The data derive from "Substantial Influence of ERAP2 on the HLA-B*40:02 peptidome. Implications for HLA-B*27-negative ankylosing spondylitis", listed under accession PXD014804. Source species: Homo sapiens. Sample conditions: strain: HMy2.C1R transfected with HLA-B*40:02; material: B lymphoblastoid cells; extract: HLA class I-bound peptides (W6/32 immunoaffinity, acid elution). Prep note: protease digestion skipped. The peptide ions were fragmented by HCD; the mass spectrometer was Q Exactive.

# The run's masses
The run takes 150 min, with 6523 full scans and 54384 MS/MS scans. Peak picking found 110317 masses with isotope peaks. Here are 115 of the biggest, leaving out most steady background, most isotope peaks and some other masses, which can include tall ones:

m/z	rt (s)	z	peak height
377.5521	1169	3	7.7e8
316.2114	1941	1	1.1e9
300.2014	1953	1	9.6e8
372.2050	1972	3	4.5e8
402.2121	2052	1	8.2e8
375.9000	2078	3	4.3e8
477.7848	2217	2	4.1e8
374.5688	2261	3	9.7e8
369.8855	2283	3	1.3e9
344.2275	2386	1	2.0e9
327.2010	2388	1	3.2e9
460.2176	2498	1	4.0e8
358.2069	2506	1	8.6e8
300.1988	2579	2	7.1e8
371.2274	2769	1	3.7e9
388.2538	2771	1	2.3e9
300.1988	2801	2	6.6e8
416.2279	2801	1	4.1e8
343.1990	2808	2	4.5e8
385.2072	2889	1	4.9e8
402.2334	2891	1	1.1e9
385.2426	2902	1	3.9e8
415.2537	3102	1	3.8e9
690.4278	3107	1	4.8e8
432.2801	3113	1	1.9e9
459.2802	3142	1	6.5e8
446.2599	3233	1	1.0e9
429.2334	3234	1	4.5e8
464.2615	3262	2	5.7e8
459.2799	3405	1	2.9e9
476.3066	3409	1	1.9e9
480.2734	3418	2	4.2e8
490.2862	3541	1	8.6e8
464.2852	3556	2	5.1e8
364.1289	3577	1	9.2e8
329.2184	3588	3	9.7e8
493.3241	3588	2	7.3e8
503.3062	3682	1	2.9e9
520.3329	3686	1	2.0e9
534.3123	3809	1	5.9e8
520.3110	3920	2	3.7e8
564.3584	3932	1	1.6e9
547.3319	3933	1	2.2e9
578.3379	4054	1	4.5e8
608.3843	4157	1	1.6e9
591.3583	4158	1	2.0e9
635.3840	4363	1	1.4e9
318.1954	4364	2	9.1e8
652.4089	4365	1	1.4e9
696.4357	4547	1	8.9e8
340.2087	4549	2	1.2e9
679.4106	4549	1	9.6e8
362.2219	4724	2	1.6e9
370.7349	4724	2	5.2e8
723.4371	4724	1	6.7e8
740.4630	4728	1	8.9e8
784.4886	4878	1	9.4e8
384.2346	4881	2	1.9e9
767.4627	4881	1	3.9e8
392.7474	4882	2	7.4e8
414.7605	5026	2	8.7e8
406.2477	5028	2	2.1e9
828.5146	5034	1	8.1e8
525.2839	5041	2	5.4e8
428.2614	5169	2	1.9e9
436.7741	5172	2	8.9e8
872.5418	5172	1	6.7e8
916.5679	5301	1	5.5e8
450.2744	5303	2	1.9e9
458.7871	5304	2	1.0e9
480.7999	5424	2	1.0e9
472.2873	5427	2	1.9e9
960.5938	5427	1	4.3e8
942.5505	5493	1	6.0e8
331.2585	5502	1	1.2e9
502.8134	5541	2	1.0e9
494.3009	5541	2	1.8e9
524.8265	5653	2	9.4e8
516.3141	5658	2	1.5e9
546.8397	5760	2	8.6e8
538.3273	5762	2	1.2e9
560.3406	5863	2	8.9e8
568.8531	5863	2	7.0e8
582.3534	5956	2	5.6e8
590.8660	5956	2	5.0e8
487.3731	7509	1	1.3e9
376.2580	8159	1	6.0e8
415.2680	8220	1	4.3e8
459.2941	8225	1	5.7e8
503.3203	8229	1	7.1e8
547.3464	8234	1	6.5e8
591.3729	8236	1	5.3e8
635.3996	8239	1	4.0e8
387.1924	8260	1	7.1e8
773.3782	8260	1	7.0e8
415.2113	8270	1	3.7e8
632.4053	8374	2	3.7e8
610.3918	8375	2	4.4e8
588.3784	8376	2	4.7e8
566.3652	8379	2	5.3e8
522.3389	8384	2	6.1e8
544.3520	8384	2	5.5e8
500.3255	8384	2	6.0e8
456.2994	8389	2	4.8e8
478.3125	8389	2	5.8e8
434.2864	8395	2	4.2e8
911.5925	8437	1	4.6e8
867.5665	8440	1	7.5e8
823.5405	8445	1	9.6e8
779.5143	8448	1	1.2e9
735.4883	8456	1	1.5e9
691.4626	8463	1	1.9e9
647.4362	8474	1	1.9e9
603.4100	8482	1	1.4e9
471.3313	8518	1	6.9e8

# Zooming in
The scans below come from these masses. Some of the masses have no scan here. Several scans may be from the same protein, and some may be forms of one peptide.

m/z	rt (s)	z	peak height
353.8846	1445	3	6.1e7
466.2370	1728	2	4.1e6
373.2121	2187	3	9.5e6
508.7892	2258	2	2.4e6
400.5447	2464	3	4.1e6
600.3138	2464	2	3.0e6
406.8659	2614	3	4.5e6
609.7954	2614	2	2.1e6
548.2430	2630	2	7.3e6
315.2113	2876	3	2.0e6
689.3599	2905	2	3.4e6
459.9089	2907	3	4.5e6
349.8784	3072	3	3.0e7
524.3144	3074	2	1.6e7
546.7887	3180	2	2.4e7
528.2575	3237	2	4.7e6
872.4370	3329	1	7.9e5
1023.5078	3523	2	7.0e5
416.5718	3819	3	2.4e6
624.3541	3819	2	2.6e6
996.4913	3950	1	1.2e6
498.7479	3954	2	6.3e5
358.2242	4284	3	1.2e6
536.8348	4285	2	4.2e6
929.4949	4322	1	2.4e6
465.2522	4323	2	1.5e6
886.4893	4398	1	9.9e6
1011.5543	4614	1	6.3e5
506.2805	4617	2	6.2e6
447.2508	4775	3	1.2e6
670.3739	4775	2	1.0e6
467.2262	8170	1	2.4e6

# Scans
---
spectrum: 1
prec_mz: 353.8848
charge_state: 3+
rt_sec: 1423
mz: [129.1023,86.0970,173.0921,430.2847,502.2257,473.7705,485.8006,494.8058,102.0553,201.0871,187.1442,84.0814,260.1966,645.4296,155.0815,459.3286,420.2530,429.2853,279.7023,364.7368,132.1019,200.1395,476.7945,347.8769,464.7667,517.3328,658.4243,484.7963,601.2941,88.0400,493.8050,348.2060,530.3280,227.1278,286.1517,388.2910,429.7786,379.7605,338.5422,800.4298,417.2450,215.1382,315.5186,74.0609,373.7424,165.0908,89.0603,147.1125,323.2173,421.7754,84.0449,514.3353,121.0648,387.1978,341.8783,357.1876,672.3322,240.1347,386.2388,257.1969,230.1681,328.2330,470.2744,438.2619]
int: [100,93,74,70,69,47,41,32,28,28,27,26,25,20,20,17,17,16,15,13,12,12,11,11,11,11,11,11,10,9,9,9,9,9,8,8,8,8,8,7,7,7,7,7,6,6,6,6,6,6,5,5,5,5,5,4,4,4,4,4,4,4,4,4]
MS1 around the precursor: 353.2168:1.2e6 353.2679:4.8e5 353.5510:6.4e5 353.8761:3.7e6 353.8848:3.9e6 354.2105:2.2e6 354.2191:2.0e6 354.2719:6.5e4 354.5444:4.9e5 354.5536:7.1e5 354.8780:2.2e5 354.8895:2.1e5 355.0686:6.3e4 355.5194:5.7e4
Fragment assignments: y1 (132.1019); y2 (260.1966); y4 (517.3328); y5 (645.4296); y5(2+) (323.2173); y6(2+) (379.7605); y7(2+) (430.2847); y8(2+) (494.8058); b2 (201.0871); y7-NH3(2+) (421.7754); y8-H2O(2+) (485.8006); a2 (173.0921); prec-NH3(3+) (348.2060); prec(2+) (530.3280); internal-TL-CO (187.1442); internal-TL (215.1382); internal-KK (257.1969); internal-KKE (386.2388); internal-KKEK (514.3353); imm. T (74.0609); imm. E-H2O (84.0449); imm. K-NH3 (84.0814); imm. L/I (86.0970); imm. E (102.0553)
Candidates, best first: {"AETLKKEKL": 0.99}
Source protein: Gamma-interferon-inducible protein 16 (IFI16, Q16666)
Probable co-eluting peptide: RETDVAKKI, charge 3, m/z 353.88; its peaks: b2 (286.1517); b3 (387.1978); y3 (388.2910); y4 (459.3286); b4 (502.2257); b5 (601.2941); b6 (672.3322); b7 (800.4298)

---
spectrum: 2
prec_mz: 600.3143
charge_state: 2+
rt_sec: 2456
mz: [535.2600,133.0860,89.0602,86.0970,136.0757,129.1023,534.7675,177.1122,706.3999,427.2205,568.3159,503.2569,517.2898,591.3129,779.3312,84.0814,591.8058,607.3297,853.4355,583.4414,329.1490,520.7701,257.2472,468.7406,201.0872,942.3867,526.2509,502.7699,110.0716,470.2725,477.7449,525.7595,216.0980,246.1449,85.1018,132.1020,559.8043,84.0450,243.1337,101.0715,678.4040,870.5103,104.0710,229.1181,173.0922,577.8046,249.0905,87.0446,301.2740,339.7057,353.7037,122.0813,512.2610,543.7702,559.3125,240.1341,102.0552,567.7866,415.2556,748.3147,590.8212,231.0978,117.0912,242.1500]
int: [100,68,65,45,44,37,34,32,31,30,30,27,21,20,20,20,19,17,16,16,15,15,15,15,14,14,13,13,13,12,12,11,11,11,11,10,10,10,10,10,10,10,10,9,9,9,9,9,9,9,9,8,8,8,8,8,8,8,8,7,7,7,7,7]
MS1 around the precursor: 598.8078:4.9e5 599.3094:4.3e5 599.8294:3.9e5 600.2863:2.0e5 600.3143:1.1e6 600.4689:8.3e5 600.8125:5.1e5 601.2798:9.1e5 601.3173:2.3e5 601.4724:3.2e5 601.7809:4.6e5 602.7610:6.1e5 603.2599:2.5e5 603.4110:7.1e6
Fragment assignments: y1 (132.1020); y2 (246.1449); b2 (201.0872); b4 (470.2725); b5 (607.3297); b6 (706.3999); b6(2+) (353.7037); b7 (853.4355); b7(2+) (427.2205); b8(2+) (477.7449); b9(2+) (534.7675); y2-NH3 (229.1181); b8-H2O(2+) (468.7406); b9-H2O(2+) (525.7595); b9-NH3(2+) (526.2509); a2 (173.0922); a6 (678.4040); prec-CH4SO(2+) (568.3159); prec-H2O(2+) (591.3129); prec-NH3(2+) (591.8058); imm. E-H2O (84.0450); imm. L/I (86.0970); imm. E (102.0552); imm. H (110.0716)
Candidates, best first: {"AELRHVM(ox)TNL": 0.99}
Source protein: Calmodulin-1 (CALM1, P0DP23)

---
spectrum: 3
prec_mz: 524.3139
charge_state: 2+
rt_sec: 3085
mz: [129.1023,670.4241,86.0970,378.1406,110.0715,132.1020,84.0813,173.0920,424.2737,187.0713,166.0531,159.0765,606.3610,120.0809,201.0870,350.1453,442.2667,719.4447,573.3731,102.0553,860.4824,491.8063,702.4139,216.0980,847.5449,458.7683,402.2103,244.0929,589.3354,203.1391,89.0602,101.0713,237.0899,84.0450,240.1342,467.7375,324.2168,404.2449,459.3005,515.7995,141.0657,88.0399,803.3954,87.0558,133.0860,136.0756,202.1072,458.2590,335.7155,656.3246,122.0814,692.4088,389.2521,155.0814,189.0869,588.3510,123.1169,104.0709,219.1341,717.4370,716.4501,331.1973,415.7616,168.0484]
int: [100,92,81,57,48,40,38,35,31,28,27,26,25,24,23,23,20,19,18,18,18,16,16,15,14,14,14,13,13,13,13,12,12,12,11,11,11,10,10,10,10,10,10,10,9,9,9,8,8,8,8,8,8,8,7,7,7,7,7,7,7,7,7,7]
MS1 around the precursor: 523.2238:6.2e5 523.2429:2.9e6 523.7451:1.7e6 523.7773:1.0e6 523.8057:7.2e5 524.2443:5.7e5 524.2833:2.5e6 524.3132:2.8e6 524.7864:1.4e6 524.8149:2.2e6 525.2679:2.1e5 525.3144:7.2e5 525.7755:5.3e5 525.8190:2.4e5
Fragment assignments: y1 (132.1020); y2 (203.1391); y3 (331.1973); y5 (606.3610); y6 (719.4447); y7 (847.5449); y7(2+) (424.2737); b2 (201.0870); b4 (442.2667); b5 (589.3354); b6 (717.4370); b8(2+) (458.7683); y6-NH3 (702.4139); y7-NH3(2+) (415.7616); a2 (173.0920); prec-NH3(2+) (515.7995); internal-KLF (389.2521); imm. E-H2O (84.0450); imm. K-NH3 (84.0813); imm. L/I (86.0970); imm. Q (101.0713); imm. E (102.0553); imm. F (120.0809)
Candidates, best first: {"AEKLFKQAL": 0.99}
Source protein: Suppressor of tumorigenicity 7 protein (ST7, Q9NRC1)

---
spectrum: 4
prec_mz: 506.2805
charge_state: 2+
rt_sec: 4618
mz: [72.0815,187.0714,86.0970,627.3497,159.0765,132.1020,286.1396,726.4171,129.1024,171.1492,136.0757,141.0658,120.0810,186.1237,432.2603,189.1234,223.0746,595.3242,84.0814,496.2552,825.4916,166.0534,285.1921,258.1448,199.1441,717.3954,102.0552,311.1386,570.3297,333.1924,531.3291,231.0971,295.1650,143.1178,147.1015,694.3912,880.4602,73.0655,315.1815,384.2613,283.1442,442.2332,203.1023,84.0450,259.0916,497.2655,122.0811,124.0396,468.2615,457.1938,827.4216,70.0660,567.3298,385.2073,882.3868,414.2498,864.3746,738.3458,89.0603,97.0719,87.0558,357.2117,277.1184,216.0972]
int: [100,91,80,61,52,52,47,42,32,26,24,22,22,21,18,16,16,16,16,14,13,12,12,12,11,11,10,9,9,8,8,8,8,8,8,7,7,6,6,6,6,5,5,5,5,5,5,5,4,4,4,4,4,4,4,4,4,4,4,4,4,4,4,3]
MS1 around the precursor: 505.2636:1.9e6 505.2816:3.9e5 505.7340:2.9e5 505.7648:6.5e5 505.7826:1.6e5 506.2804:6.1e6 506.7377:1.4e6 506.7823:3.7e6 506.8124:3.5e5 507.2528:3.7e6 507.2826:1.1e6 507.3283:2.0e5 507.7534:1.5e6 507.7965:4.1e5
Fragment assignments: y1 (132.1020); y2 (295.1650); y5 (627.3497); y6 (726.4171); y7 (825.4916); b2 (187.0714); b3 (286.1396); b4 (385.2073); b5 (442.2332); b6 (570.3297); b7 (717.3954); b8 (880.4602); a2 (159.0765); a3 (258.1448); a4 (357.2117); prec-H2O(2+) (497.2655); internal-VV-CO (171.1492); internal-GK (186.1237); internal-VV (199.1441); internal-FY-CO (283.1442); internal-VGK (285.1921); internal-FY (311.1386); internal-GKF (333.1924); internal-VVGK (384.2613); internal-VGKF (432.2603); internal-GKFY (496.2552); imm. V (72.0815); imm. E-H2O (84.0450); imm. K-NH3 (84.0814); imm. L/I (86.0970); imm. E (102.0552); imm. F (120.0810); imm. Y (136.0757)
Candidates, best first: {"GEVVGKFYL": 0.99}
Source protein: Thimet oligopeptidase (THOP1, P52888)

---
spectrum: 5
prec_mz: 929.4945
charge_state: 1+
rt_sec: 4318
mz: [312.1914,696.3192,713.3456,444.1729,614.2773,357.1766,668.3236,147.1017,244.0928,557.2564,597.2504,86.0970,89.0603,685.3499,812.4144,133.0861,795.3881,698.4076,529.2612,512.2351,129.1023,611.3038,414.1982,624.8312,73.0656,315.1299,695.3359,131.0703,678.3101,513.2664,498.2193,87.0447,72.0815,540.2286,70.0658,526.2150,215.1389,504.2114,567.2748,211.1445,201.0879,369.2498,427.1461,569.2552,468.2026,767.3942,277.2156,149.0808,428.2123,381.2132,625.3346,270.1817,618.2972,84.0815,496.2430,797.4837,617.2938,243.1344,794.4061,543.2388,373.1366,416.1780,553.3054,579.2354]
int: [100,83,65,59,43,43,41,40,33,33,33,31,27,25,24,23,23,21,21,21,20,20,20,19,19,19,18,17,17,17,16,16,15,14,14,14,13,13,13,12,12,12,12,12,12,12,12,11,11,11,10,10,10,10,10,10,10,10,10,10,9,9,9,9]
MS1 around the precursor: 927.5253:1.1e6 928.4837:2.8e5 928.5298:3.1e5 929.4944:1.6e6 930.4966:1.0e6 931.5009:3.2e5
Fragment assignments: b2 (201.0879); b3 (315.1299); b4 (444.1729); b5 (557.2564); b6 (614.2773); b7 (713.3456); b8 (812.4144); b4-NH3 (427.1461); b5-NH3 (540.2286); b6-NH3 (597.2504); b7-H2O (695.3359); b7-NH3 (696.3192); b8-H2O (794.4061); b8-NH3 (795.3881); a4 (416.1780); a5 (529.2612); a7 (685.3499); internal-LGV (270.1817); internal-NEL (357.1766); internal-LGVV (369.2498); internal-ENE (373.1366); internal-NELG (414.1982); imm. V (72.0815); imm. L/I (86.0970)
Candidates, best first: {"AENELGVVV": 0.99}
Source protein: Exosome complex component CSL4 (EXOSC1, Q9Y3B2)

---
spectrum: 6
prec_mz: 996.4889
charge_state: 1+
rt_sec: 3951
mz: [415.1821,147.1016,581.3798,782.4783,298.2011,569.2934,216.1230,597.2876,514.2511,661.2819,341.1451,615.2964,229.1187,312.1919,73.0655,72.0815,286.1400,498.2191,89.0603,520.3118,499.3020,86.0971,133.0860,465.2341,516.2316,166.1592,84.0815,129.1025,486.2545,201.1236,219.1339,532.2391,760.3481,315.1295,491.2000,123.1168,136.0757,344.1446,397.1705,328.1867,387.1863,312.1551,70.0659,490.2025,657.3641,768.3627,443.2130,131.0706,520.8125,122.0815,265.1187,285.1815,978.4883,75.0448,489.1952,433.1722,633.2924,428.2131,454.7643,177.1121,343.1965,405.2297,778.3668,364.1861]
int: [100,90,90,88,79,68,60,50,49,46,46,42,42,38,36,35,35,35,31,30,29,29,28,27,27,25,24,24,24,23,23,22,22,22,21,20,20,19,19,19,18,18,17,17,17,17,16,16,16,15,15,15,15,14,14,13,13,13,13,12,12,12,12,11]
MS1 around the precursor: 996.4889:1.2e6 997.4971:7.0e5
Fragment assignments: y2 (219.1339); b3 (286.1400); b4 (415.1821); b5 (514.2511); b6 (615.2964); b7 (778.3668); y2-H2O (201.1236); y3-H2O (364.1861); y4-H2O (465.2341); b4-H2O (397.1705); b6-H2O (597.2876); b7-H2O (760.3481); a4 (387.1863); a5 (486.2545); internal-VEV (328.1867); internal-DVE (344.1446); internal-DVEV (443.2130); imm. V (72.0815); imm. Y (136.0757)
Candidates, best first: {"ADVEVTYTV": 0.90}
Source protein: Thimet oligopeptidase (THOP1, P52888)

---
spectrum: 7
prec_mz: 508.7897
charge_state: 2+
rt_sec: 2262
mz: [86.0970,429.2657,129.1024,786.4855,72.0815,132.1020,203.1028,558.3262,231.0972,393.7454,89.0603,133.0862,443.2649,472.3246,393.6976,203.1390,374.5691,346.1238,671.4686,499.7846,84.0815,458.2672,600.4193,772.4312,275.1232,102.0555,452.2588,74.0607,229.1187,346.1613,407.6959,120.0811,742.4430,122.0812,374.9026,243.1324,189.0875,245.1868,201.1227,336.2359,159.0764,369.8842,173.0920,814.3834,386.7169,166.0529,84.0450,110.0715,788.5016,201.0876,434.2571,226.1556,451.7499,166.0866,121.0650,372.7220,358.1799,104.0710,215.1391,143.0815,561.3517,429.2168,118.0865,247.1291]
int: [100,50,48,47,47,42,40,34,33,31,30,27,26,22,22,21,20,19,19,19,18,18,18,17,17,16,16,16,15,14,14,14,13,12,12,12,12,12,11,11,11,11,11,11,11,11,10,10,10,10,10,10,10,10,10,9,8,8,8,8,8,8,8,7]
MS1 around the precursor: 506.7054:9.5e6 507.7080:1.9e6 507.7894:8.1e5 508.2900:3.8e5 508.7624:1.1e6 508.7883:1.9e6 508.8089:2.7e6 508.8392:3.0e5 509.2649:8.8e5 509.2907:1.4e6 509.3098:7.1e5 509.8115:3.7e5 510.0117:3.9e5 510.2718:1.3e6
Fragment assignments: y1 (132.1020); y2 (245.1868); y4 (472.3246); y5 (600.4193); y6(2+) (336.2359); y7 (786.4855); y7(2+) (393.7454); y8(2+) (458.2672); b2 (231.0972); b3 (346.1238); a1 (74.0607); a2 (203.1028); prec-H2O(2+) (499.7846); imm. E-H2O (84.0450); imm. K-NH3 (84.0815); imm. L/I (86.0970); imm. E (102.0555)
Candidates, best first: {"TEDAKARLL": 0.85, "TEDAKRLIA": 0.15}
More than one sequence is compatible with the scan.
Source protein: Splicing factor C9orf78 (C9orf78, Q9NZ63)

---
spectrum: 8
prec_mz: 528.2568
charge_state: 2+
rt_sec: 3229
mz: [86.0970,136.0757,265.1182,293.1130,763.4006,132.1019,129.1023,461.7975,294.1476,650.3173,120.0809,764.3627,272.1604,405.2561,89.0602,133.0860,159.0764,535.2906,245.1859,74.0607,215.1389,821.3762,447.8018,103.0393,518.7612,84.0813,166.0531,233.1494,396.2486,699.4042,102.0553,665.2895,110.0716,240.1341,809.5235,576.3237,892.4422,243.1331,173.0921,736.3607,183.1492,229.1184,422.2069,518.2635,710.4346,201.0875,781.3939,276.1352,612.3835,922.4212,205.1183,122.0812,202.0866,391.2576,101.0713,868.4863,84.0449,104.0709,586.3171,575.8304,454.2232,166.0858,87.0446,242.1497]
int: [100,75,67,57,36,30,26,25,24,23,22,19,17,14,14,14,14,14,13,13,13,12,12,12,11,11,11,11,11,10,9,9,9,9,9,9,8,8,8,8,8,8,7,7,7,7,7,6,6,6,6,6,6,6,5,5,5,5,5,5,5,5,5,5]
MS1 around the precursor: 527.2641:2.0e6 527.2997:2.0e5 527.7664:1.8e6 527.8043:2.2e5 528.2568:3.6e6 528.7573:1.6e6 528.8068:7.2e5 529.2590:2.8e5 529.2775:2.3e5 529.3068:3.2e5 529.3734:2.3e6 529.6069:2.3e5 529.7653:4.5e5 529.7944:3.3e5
Fragment assignments: y1 (166.0531); y2 (294.1476); y3 (422.2069); y4 (535.2906); y5 (650.3173); y6 (763.4006); y7 (892.4422); b2 (293.1130); y2-H2O (276.1352); y4-NH3 (518.2635); y5-CH4SO (586.3171); y6-CH4SO (699.4042); a2 (265.1182); internal-EI-CO (215.1389); internal-ID (229.1184); internal-LQ (242.1497); internal-EI (243.1331); imm. E-H2O (84.0449); imm. K-NH3 (84.0813); imm. L/I (86.0970); imm. Q (101.0713); imm. E (102.0553); imm. Y (136.0757)
Candidates, best first: {"YEIDLQKM(ox)": 0.99}
Source protein: Poly [ADP-ribose] polymerase 1 (PARP1, P09874)

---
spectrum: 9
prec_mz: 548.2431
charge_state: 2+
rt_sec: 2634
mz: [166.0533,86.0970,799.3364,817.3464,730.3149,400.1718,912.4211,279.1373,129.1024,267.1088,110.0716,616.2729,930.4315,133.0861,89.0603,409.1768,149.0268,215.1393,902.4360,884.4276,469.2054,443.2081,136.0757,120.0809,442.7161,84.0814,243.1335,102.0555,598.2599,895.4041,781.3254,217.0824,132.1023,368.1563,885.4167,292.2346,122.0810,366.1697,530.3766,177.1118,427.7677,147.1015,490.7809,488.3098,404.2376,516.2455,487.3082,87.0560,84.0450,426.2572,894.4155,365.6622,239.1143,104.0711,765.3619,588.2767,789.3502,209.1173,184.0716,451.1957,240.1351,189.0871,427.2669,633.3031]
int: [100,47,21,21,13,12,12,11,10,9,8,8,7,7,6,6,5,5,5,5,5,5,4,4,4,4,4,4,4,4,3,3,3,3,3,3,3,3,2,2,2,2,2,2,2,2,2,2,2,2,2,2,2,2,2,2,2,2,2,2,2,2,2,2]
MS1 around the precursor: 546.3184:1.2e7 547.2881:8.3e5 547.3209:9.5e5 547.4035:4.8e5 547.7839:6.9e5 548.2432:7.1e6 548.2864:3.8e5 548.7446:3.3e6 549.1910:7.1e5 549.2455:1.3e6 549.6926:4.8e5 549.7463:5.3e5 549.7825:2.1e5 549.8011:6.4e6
Fragment assignments: y1 (166.0533); y2 (279.1373); y3 (366.1697); b2 (267.1088); b3 (368.1563); b4 (469.2054); b5 (616.2729); b6 (730.3149); b6(2+) (365.6622); b7 (817.3464); b7(2+) (409.1768); b8 (930.4315); y2-CH4SO (215.1393); y8-CH4SO (894.4155); b4-H2O (451.1957); b5-H2O (598.2599); b7-H2O (799.3364); b7-H2O(2+) (400.1718); b8-H2O (912.4211); a2 (239.1143); a5 (588.2767); a7 (789.3502); a8 (902.4360); prec-CH4SO(2+) (516.2455); imm. E-H2O (84.0450); imm. L/I (86.0970); imm. N (87.0560); imm. E (102.0555); imm. H (110.0716); imm. F (120.0809)
Candidates, best first: {"HETTFNSIM(ox)": 0.99}
Source protein: Actin, cytoplasmic 2 (ACTG1, P63261) (or a close relative)

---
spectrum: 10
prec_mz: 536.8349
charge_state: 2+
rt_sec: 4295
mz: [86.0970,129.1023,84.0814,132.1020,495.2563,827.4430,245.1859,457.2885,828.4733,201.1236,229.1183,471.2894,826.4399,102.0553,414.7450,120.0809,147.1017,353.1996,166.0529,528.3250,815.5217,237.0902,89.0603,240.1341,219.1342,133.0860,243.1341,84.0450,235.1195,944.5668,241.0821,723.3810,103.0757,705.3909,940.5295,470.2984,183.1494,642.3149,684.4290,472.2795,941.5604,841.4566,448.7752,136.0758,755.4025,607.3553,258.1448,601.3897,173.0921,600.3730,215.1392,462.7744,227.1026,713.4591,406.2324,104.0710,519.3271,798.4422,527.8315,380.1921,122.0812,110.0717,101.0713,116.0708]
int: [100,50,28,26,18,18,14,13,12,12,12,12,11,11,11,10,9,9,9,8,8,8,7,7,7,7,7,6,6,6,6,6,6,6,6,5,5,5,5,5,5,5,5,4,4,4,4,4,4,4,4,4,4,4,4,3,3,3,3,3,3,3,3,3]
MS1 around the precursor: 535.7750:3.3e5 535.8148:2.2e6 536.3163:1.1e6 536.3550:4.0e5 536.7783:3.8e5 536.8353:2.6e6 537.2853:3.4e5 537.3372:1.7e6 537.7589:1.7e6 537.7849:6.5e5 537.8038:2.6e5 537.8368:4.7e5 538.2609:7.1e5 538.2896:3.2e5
Fragment assignments: y1 (132.1020); y2 (245.1859); y5 (601.3897); y7 (815.5217); y8 (944.5668); b2 (258.1448); b4 (472.2795); b5 (600.3730); b6 (713.4591); b7 (828.4733); b7(2+) (414.7450); b8 (941.5604); b8(2+) (471.2894); b2-H2O (240.1341); b7-NH3(2+) (406.2324); b8-NH3(2+) (462.7744); prec-H2O(2+) (527.8315); prec-NH3(2+) (528.3250); internal-LKID (470.2984); imm. E-H2O (84.0450); imm. K-NH3 (84.0814); imm. L/I (86.0970); imm. E (102.0553)
Candidates, best first: {"KETLKIDIL": 0.99}
Source protein: Gamma-interferon-inducible protein 16 (IFI16, Q16666)

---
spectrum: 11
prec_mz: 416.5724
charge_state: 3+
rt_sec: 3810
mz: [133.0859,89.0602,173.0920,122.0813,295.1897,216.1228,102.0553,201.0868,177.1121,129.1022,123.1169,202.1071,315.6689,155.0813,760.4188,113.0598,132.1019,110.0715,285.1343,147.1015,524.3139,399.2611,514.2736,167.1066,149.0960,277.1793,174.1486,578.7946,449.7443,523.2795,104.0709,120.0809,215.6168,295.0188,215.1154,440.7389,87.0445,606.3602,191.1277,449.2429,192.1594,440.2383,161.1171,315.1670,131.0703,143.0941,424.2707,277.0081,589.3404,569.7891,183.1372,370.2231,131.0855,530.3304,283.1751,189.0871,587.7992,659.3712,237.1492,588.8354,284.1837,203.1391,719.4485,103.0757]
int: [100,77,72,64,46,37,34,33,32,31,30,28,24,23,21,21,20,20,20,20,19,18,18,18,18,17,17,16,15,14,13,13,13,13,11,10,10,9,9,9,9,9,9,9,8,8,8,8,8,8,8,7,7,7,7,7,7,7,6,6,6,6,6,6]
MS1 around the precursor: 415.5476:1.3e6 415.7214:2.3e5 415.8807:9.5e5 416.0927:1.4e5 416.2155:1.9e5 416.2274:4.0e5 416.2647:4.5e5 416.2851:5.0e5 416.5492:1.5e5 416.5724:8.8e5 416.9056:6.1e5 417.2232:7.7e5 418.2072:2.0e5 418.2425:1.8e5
Relative to scan 3, the neutral mass is about 200.08 Da heavier. Recurring here: that scan's b2, y1, y2, y5, y6 and y7(2+).
Fragment assignments: y1 (132.1019); y2 (203.1391); y5 (606.3602); y6 (719.4485); y7(2+) (424.2707); y9(2+) (524.3139); y10(2+) (588.8354); b2 (201.0868); y5-NH3 (589.3404); a2 (173.0920); imm. E (102.0553); imm. F (120.0809)
Candidates, best first: {"AEAEKLFKQAL": 0.99}
Source protein: Suppressor of tumorigenicity 7 protein (ST7, Q9NRC1)

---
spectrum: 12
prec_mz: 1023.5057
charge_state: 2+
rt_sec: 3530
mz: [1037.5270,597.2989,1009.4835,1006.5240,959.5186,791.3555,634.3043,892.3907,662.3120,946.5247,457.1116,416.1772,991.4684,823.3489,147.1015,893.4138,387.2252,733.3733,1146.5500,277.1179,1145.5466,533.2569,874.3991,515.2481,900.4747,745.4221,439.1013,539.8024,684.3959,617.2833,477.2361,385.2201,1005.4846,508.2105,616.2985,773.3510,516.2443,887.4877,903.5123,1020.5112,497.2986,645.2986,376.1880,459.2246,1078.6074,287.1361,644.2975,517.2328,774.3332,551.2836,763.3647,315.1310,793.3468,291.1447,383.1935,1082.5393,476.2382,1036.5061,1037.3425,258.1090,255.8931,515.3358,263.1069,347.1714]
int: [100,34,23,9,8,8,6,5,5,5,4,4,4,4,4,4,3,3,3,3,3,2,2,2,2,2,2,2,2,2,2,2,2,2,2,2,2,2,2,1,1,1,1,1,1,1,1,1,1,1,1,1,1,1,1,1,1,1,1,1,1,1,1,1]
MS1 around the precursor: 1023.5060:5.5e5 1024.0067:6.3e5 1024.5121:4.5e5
Fragment assignments: none
Candidates, best first: no reliable match

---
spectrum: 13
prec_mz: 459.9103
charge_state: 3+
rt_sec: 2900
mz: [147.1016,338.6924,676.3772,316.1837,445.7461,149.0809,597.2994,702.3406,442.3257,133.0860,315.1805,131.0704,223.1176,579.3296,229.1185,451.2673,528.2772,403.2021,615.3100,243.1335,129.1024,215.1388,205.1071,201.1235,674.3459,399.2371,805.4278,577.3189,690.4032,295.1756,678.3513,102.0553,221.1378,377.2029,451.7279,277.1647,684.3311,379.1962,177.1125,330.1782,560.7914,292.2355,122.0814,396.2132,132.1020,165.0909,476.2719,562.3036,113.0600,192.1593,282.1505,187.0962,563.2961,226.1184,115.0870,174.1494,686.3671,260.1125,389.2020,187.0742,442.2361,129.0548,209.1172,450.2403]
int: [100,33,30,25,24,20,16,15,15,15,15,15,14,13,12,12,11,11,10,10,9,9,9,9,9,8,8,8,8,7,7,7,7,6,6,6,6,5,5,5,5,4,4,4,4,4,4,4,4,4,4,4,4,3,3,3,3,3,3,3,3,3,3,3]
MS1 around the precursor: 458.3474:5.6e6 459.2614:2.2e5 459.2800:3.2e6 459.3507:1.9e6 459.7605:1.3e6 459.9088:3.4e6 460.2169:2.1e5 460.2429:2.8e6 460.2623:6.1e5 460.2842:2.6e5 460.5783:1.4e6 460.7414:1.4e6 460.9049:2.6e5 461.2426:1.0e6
Fragment assignments: y1 (132.1020); y3 (451.2673); y4 (579.3296); y5 (676.3772); y5(2+) (338.6924); b3 (399.2371); b4 (528.2772); b5 (615.3100); b6 (702.3406); y4-NH3 (562.3036); y5-NH3(2+) (330.1782); b5-H2O (597.2994); b6-H2O (684.3311); a6 (674.3459); imm. E (102.0553)
Candidates, best first: {"REIESSPQYRL": 0.99}
Source protein: Ataxin-2-like protein (ATXN2L, Q8WWM7)

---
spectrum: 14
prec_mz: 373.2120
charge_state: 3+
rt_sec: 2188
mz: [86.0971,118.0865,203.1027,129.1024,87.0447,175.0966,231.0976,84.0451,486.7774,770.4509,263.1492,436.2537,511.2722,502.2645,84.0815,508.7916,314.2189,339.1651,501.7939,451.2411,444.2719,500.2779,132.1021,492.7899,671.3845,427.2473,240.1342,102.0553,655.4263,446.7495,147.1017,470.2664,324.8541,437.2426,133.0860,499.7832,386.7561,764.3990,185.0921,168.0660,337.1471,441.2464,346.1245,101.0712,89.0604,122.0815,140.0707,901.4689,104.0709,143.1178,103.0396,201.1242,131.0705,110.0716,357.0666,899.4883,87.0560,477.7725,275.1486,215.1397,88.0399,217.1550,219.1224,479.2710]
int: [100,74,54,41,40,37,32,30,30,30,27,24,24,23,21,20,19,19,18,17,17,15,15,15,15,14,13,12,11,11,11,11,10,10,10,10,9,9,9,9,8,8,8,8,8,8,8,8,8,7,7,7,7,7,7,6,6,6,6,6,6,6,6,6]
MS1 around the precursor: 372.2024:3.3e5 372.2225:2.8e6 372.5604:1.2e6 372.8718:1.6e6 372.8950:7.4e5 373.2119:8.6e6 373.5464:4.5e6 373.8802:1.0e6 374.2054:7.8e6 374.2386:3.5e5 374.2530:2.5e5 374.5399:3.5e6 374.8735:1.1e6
Fragment assignments: y1 (118.0865); y2 (217.1550); y7(2+) (386.7561); y8(2+) (444.2719); y9(2+) (508.7916); b2 (231.0976); b3 (346.1245); b8 (901.4689); b8(2+) (451.2411); y9-H2O(2+) (499.7832); y9-NH3(2+) (500.2779); a2 (203.1027); imm. E-H2O (84.0451); imm. K-NH3 (84.0815); imm. L/I (86.0971); imm. D (88.0399); imm. E (102.0553)
Candidates, best first: {"TEDSKRIAVV": 0.99}
Source protein: WD repeat-containing protein 1 (WDR1, O75083)

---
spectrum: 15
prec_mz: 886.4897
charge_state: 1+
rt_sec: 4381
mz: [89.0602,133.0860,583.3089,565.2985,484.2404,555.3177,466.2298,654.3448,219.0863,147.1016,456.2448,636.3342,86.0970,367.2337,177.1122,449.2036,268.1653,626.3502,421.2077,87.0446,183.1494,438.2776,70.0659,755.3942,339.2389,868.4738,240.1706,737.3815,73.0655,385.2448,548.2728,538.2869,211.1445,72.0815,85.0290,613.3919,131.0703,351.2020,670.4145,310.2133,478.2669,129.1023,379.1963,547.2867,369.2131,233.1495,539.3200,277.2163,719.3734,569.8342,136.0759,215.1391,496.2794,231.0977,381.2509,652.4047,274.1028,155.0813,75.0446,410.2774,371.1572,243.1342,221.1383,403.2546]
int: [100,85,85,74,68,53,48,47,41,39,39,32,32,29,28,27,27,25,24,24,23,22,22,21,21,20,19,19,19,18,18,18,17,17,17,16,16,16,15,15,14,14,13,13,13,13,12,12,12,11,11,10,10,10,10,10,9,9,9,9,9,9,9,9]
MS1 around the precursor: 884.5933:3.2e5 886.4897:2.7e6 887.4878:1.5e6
Fragment assignments: y2 (233.1495); y4 (403.2546); y6 (613.3919); y7 (670.4145); b3 (274.1028); b4 (371.1572); b5 (484.2404); b6 (583.3089); b7 (654.3448); b8 (755.3942); y2-H2O (215.1391); y4-H2O (385.2448); y7-H2O (652.4047); b5-H2O (466.2298); b6-H2O (565.2985); b7-H2O (636.3342); b8-H2O (737.3815); a5 (456.2448); a6 (555.3177); a7 (626.3502); prec-H2O (868.4738); internal-GPI (268.1653); internal-PIV (310.2133); internal-GPIV (367.2337); internal-PIVA (381.2509); imm. P (70.0659); imm. V (72.0815); imm. L/I (86.0970)
Candidates, best first: {"SEGPIVATL": 0.99}
Source protein: WD repeat-containing protein 62 (WDR62, O43379)

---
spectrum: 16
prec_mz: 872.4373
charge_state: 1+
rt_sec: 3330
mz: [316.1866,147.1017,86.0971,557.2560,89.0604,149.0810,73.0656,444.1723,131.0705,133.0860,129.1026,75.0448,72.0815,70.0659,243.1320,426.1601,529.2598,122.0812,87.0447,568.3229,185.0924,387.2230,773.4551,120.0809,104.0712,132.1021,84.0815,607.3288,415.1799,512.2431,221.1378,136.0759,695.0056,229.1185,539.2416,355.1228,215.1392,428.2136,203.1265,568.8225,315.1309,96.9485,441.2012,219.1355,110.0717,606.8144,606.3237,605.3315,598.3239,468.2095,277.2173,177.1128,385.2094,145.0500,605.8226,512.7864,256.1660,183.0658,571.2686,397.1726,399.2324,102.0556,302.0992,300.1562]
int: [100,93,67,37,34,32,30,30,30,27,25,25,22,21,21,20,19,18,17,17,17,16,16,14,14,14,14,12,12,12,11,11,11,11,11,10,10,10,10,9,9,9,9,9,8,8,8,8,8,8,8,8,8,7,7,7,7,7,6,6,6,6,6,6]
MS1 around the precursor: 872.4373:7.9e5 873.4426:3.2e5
Fragment assignments: y1 (132.1021); y2 (219.1355); y3 (316.1866); y4 (387.2230); b2 (243.1320); b3 (300.1562); b4 (415.1799); b6 (557.2560); b4-H2O (397.1726); b5-H2O (468.2095); b6-H2O (539.2416); a2 (215.1392); a6 (529.2598); internal-EGD (302.0992); internal-GDAA (315.1309); imm. P (70.0659); imm. L/I (86.0971); imm. E (102.0556)
Candidates, best first: {"LEGDAAPSL": 0.98}
Source protein: TNFAIP3-interacting protein 2 (TNIP2, Q8NFZ5)

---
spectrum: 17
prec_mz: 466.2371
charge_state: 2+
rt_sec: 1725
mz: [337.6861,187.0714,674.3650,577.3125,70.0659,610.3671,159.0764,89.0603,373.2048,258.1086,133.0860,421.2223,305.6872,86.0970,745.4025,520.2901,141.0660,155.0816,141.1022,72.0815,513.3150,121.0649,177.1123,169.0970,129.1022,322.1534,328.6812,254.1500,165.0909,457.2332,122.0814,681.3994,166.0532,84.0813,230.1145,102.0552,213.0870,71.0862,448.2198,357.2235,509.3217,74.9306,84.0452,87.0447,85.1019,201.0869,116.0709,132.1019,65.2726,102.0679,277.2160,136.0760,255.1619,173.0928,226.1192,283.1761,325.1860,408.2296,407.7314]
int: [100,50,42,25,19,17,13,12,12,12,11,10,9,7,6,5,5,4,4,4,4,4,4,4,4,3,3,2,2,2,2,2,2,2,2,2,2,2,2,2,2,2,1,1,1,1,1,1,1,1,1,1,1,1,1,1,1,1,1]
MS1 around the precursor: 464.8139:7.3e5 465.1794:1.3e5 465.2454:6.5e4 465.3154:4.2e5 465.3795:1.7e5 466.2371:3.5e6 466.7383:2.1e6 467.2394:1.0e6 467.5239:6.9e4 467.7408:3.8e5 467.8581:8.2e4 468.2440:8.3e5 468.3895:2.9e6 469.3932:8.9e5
Fragment assignments: y1 (166.0532); y2 (322.1534); y3 (421.2223); y4 (520.2901); y5 (577.3125); y6 (674.3650); y6(2+) (337.6861); y7 (745.4025); y7(2+) (373.2048); b2 (187.0714); b3 (258.1086); y3-CH4SO (357.2235); y5-CH4SO (513.3150); y6-CH4SO (610.3671); y6-CH4SO(2+) (305.6872); y7-CH4SO (681.3994); a2 (159.0764); a3 (230.1145); prec-H2O(2+) (457.2332); internal-AP-CO (141.1022); internal-PG (155.0816); internal-AP (169.0970); internal-EA-CO (173.0928); internal-EA (201.0869); internal-APG (226.1192); internal-PGV (254.1500); internal-APGV (325.1860); internal-PGVVR (509.3217); imm. P (70.0659); imm. V (72.0815); imm. E-H2O (84.0452); imm. E (102.0552)
Candidates, best first: {"GEAPGVVRM(ox)": 0.99}
Source protein: Ciliogenesis and planar polarity effector 2 (CPLANE2, Q9BU20)

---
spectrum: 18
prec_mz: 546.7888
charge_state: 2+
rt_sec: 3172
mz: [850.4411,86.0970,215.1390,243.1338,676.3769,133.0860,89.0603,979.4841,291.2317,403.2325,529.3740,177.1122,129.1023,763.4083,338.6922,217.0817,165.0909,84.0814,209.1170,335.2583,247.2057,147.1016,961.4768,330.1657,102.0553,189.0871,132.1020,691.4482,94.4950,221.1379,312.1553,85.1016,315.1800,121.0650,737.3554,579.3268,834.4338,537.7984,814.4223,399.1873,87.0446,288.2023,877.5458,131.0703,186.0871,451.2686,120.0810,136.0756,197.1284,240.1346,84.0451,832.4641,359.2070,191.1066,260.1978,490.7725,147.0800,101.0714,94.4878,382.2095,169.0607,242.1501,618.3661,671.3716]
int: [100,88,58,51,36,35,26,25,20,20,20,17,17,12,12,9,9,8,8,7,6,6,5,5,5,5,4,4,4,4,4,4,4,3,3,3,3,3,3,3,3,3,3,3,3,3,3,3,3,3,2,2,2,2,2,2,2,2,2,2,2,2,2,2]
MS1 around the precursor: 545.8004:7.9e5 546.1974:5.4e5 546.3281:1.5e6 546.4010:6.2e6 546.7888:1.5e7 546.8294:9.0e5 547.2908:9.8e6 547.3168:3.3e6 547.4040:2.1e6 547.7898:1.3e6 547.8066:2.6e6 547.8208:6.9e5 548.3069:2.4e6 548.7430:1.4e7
Compared with scan 13, the neutral mass is about 285.15 Da lighter. Shared peaks include scan 13's y1, y3, y4, y5 and y5(2+). Shifted by that mass: that scan's b4 to 243.1338 (b2 here), b5 to 330.1657 (b3 here).
Fragment assignments: y1 (132.1020); y2 (288.2023); y3 (451.2686); y4 (579.3268); y5 (676.3769); y5(2+) (338.6922); y6 (763.4083); y6(2+) (382.2095); y7 (850.4411); y8 (979.4841); b2 (243.1338); b3 (330.1657); b8 (961.4768); b3-H2O (312.1553); b4-H2O (399.1873); a2 (215.1390); internal-ES-CO (189.0871); internal-ES (217.0817); imm. E-H2O (84.0451); imm. L/I (86.0970); imm. Q (101.0714); imm. E (102.0553); imm. Y (136.0756)
Candidates, best first: {"IESSPQYRL": 0.99}
Source protein: Ataxin-2-like protein (ATXN2L, Q8WWM7)

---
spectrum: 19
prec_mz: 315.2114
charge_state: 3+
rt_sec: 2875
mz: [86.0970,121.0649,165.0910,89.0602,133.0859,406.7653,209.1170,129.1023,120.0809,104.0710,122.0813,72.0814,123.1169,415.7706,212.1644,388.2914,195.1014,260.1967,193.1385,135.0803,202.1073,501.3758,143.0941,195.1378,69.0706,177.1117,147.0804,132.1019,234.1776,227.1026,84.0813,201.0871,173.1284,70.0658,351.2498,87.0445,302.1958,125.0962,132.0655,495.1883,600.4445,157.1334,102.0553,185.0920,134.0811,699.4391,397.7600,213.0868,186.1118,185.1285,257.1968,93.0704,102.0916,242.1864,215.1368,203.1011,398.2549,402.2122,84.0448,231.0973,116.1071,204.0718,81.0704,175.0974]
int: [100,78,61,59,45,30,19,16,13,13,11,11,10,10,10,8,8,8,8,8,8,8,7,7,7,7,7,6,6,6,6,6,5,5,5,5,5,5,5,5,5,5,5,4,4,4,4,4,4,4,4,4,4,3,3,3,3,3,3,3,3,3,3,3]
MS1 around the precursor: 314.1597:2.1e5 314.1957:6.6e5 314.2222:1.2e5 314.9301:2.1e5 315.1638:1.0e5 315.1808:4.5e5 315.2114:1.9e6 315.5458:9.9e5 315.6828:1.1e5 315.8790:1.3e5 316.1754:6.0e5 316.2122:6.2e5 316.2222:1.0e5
Fragment assignments: y1 (132.1019); y2 (260.1967); y3 (388.2914); y4 (501.3758); y7(2+) (415.7706); b7(2+) (406.7653); y2-H2O (242.1864); y6-H2O (699.4391); b7-H2O(2+) (397.7600); b7-NH3(2+) (398.2549); imm. K-NH3 (84.0813); imm. L/I (86.0970)
Candidates, best first: {"LLDTLKKL": 0.60, "IETVIKKL": 0.30}
More than one sequence is compatible with the scan.

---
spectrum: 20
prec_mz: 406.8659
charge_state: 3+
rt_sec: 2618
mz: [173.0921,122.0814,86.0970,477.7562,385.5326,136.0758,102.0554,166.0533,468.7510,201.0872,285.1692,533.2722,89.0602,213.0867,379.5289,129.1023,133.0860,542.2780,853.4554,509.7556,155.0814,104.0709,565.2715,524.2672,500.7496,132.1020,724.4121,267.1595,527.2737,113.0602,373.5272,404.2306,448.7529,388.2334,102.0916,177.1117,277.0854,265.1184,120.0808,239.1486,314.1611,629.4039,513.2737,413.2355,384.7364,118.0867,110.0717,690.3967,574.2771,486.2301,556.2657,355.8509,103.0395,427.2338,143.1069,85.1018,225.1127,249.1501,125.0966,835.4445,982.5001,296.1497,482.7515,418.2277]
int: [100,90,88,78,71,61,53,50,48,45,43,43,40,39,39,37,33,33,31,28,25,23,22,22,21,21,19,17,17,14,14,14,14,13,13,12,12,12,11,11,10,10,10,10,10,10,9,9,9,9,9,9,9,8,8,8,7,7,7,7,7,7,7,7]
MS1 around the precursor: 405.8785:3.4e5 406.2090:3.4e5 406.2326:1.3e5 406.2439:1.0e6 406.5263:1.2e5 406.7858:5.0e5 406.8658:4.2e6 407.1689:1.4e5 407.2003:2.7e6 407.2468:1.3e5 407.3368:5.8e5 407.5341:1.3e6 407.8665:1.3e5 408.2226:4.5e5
Fragment assignments: y1 (166.0533); y7(2+) (509.7556); y8(2+) (574.2771); b2 (201.0872); b8(2+) (527.2737); y2-H2O (277.0854); y7-CH4SO(2+) (477.7562); y7-H2O(2+) (500.7496); y8-CH4SO(2+) (542.2780); y8-H2O(2+) (565.2715); a2 (173.0921); prec-CH4SO(3+) (385.5326); imm. L/I (86.0970); imm. E (102.0554); imm. Y (136.0758)
Candidates, best first: {"AEYKRYLEM(ox)": 0.90}
Source protein: Splicing factor 3A subunit 3 (SF3A3, Q12874)

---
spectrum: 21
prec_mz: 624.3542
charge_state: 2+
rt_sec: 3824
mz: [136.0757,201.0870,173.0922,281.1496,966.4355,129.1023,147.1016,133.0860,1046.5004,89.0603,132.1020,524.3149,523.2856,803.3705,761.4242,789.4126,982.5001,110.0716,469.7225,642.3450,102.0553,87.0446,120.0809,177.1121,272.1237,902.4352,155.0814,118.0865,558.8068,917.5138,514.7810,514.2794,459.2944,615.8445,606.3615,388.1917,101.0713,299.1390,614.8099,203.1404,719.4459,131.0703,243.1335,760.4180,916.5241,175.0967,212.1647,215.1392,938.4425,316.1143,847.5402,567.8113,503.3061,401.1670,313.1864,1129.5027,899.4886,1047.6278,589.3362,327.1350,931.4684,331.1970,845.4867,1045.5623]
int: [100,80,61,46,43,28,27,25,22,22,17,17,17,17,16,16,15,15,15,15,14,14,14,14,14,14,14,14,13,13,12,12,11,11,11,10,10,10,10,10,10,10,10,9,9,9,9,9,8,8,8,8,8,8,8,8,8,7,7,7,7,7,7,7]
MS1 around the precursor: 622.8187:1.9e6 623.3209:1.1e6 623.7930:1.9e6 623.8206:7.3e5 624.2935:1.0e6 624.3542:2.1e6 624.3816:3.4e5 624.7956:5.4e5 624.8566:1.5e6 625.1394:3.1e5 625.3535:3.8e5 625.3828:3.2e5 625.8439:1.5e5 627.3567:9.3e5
Same neutral mass as scan 11, in a different charge state and at about the same time. Recurring here: that scan's b2, y1, y2, y5, y6 and y9(2+).
Fragment assignments: y1 (132.1020); y2 (203.1404); y3 (331.1970); y4 (459.2944); y5 (606.3615); y6 (719.4459); y7 (847.5402); y9 (1047.6278); y9(2+) (524.3149); b2 (201.0870); b3 (272.1237); b4 (401.1670); b6 (642.3450); b7 (789.4126); b8 (917.5138); b9 (1045.5623); b9(2+) (523.2856); b10(2+) (558.8068); y3-H2O (313.1864); y5-NH3 (589.3362); b8-H2O (899.4886); b9-H2O(2+) (514.2794); b9-NH3(2+) (514.7810); a2 (173.0922); a7 (761.4242); prec-NH3(2+) (615.8445); imm. Q (101.0713); imm. E (102.0553); imm. F (120.0809)
Candidates, best first: {"AEAEKLFKQAL": 0.99}
Source protein: Suppressor of tumorigenicity 7 protein (ST7, Q9NRC1)

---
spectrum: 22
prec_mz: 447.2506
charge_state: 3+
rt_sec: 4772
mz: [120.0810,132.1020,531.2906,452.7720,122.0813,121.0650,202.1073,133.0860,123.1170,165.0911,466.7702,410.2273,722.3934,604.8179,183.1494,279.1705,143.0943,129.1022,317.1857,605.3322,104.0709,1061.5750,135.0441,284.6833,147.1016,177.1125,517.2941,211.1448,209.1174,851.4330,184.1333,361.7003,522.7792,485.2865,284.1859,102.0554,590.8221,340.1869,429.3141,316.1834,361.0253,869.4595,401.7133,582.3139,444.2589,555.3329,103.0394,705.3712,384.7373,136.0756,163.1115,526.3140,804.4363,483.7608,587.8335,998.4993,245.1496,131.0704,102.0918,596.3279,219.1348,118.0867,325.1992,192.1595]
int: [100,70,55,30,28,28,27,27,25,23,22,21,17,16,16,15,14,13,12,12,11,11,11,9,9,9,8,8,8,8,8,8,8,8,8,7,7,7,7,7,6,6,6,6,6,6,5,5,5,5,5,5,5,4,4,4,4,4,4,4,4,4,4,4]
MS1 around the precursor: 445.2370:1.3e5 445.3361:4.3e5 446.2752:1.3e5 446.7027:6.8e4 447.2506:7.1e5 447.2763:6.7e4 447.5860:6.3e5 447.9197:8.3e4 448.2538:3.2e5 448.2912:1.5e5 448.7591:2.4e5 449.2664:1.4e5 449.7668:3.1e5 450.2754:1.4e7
Fragment assignments: y1 (132.1020); y2 (279.1705); b6 (722.3934); b6(2+) (361.7003); b7(2+) (410.2273); b8(2+) (466.7702); b9 (1061.5750); b9(2+) (531.2906); b2-NH3(2+) (121.0650); b6-NH3 (705.3712); b7-NH3(2+) (401.7133); b9-NH3(2+) (522.7792); internal-PI-CO (183.1494); internal-PI (211.1448); internal-PIE (340.1869); imm. E (102.0554); imm. F (120.0810)
Candidates, best first: {"KERPPNPIEFL": 0.99}
Source protein: Protein dpy-30 homolog (DPY30, Q9C005)

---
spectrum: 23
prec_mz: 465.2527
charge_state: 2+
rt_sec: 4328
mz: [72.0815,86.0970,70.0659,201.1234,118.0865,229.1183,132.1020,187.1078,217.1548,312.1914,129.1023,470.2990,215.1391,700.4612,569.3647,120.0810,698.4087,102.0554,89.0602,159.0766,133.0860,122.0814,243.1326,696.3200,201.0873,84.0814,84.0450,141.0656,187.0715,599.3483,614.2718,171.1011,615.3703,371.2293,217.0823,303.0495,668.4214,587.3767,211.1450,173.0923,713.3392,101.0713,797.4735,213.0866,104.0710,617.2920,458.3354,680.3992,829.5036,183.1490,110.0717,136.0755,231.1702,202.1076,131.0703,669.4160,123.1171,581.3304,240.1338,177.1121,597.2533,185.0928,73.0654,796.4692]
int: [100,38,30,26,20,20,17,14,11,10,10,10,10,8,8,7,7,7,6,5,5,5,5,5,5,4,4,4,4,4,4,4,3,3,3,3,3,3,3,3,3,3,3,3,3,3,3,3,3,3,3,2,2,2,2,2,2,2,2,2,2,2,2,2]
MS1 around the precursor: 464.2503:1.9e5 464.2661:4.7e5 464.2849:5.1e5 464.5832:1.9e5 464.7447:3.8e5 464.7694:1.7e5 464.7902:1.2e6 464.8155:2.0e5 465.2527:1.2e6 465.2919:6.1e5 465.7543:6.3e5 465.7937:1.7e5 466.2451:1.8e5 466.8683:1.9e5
The same neutral mass as scan 5, in a different charge state and at about the same time. Recurring here: scan 5's b2, b6 and b7.
Fragment assignments: y1 (118.0865); y2 (217.1548); y6 (615.3703); b2 (201.0873); b6 (614.2718); b7 (713.3392); b6-NH3 (597.2533); b7-NH3 (696.3200); a2 (173.0923); imm. V (72.0815); imm. E-H2O (84.0450); imm. L/I (86.0970); imm. E (102.0554)
Candidates, best first: {"AENELGVVV": 0.75, "TTQPEGVVV": 0.15}
More than one sequence is compatible with the scan.
Source protein: Exosome complex component CSL4 (EXOSC1, Q9Y3B2), if the peptide is right

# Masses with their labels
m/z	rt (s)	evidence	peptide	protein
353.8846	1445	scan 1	AETLKKEKL	IFI16
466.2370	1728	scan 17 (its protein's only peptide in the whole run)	GEAPGVVRM(ox)	CPLANE2 (rests on one peptide)
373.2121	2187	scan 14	TEDSKRIAVV	WDR1
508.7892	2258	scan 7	TEDAKARLL	C9orf78
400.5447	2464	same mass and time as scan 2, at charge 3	AELRHVM(ox)TNL	CALM1
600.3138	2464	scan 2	AELRHVM(ox)TNL	CALM1
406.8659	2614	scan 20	AEYKRYLEM(ox)	SF3A3
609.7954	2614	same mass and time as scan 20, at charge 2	AEYKRYLEM(ox)	SF3A3
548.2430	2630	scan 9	HETTFNSIM(ox)	ACTG1 (or a close relative)
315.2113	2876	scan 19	LLDTLKKL (uncertain)	-
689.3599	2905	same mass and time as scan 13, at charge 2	REIESSPQYRL	ATXN2L
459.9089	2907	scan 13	REIESSPQYRL	ATXN2L
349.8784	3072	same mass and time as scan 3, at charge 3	AEKLFKQAL	ST7
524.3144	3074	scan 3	AEKLFKQAL	ST7
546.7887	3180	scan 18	IESSPQYRL	ATXN2L
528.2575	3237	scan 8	YEIDLQKM(ox)	PARP1
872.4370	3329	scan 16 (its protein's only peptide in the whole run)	LEGDAAPSL	TNIP2 (rests on one peptide)
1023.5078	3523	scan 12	unlabelled	-
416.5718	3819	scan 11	AEAEKLFKQAL	ST7
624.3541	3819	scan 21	AEAEKLFKQAL	ST7
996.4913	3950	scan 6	ADVEVTYTV	THOP1
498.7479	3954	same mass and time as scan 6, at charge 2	ADVEVTYTV	THOP1
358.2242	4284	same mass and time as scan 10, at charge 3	KETLKIDIL	IFI16
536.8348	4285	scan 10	KETLKIDIL	IFI16
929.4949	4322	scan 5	AENELGVVV	EXOSC1
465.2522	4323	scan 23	AENELGVVV (uncertain)	EXOSC1, if the peptide is right
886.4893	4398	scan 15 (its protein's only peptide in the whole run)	SEGPIVATL	WDR62 (rests on one peptide)
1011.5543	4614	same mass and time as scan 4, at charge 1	GEVVGKFYL	THOP1
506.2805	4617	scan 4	GEVVGKFYL	THOP1
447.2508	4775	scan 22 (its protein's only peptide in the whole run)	KERPPNPIEFL	DPY30 (rests on one peptide)
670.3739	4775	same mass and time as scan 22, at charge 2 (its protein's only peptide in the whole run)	KERPPNPIEFL	DPY30 (rests on one peptide)
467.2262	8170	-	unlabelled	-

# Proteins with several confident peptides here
- Scans 1 and 10: 2 peptides of Gamma-interferon-inducible protein 16 (IFI16, Q16666). These scans cover residues 79-87 and 299-307 of its 785 residues.
- Scans 3, 11 and 21: 2 peptides of Suppressor of tumorigenicity 7 protein (ST7, Q9NRC1). These scans cover residues 254-264 of its 585 residues.
- Scans 4 and 6: 2 peptides of Thimet oligopeptidase (THOP1, P52888). These scans cover residues 69-77 and 405-413 of its 689 residues.
- Scans 13 and 18: 2 peptides of Ataxin-2-like protein (ATXN2L, Q8WWM7). These scans cover residues 301-311 of its 1075 residues.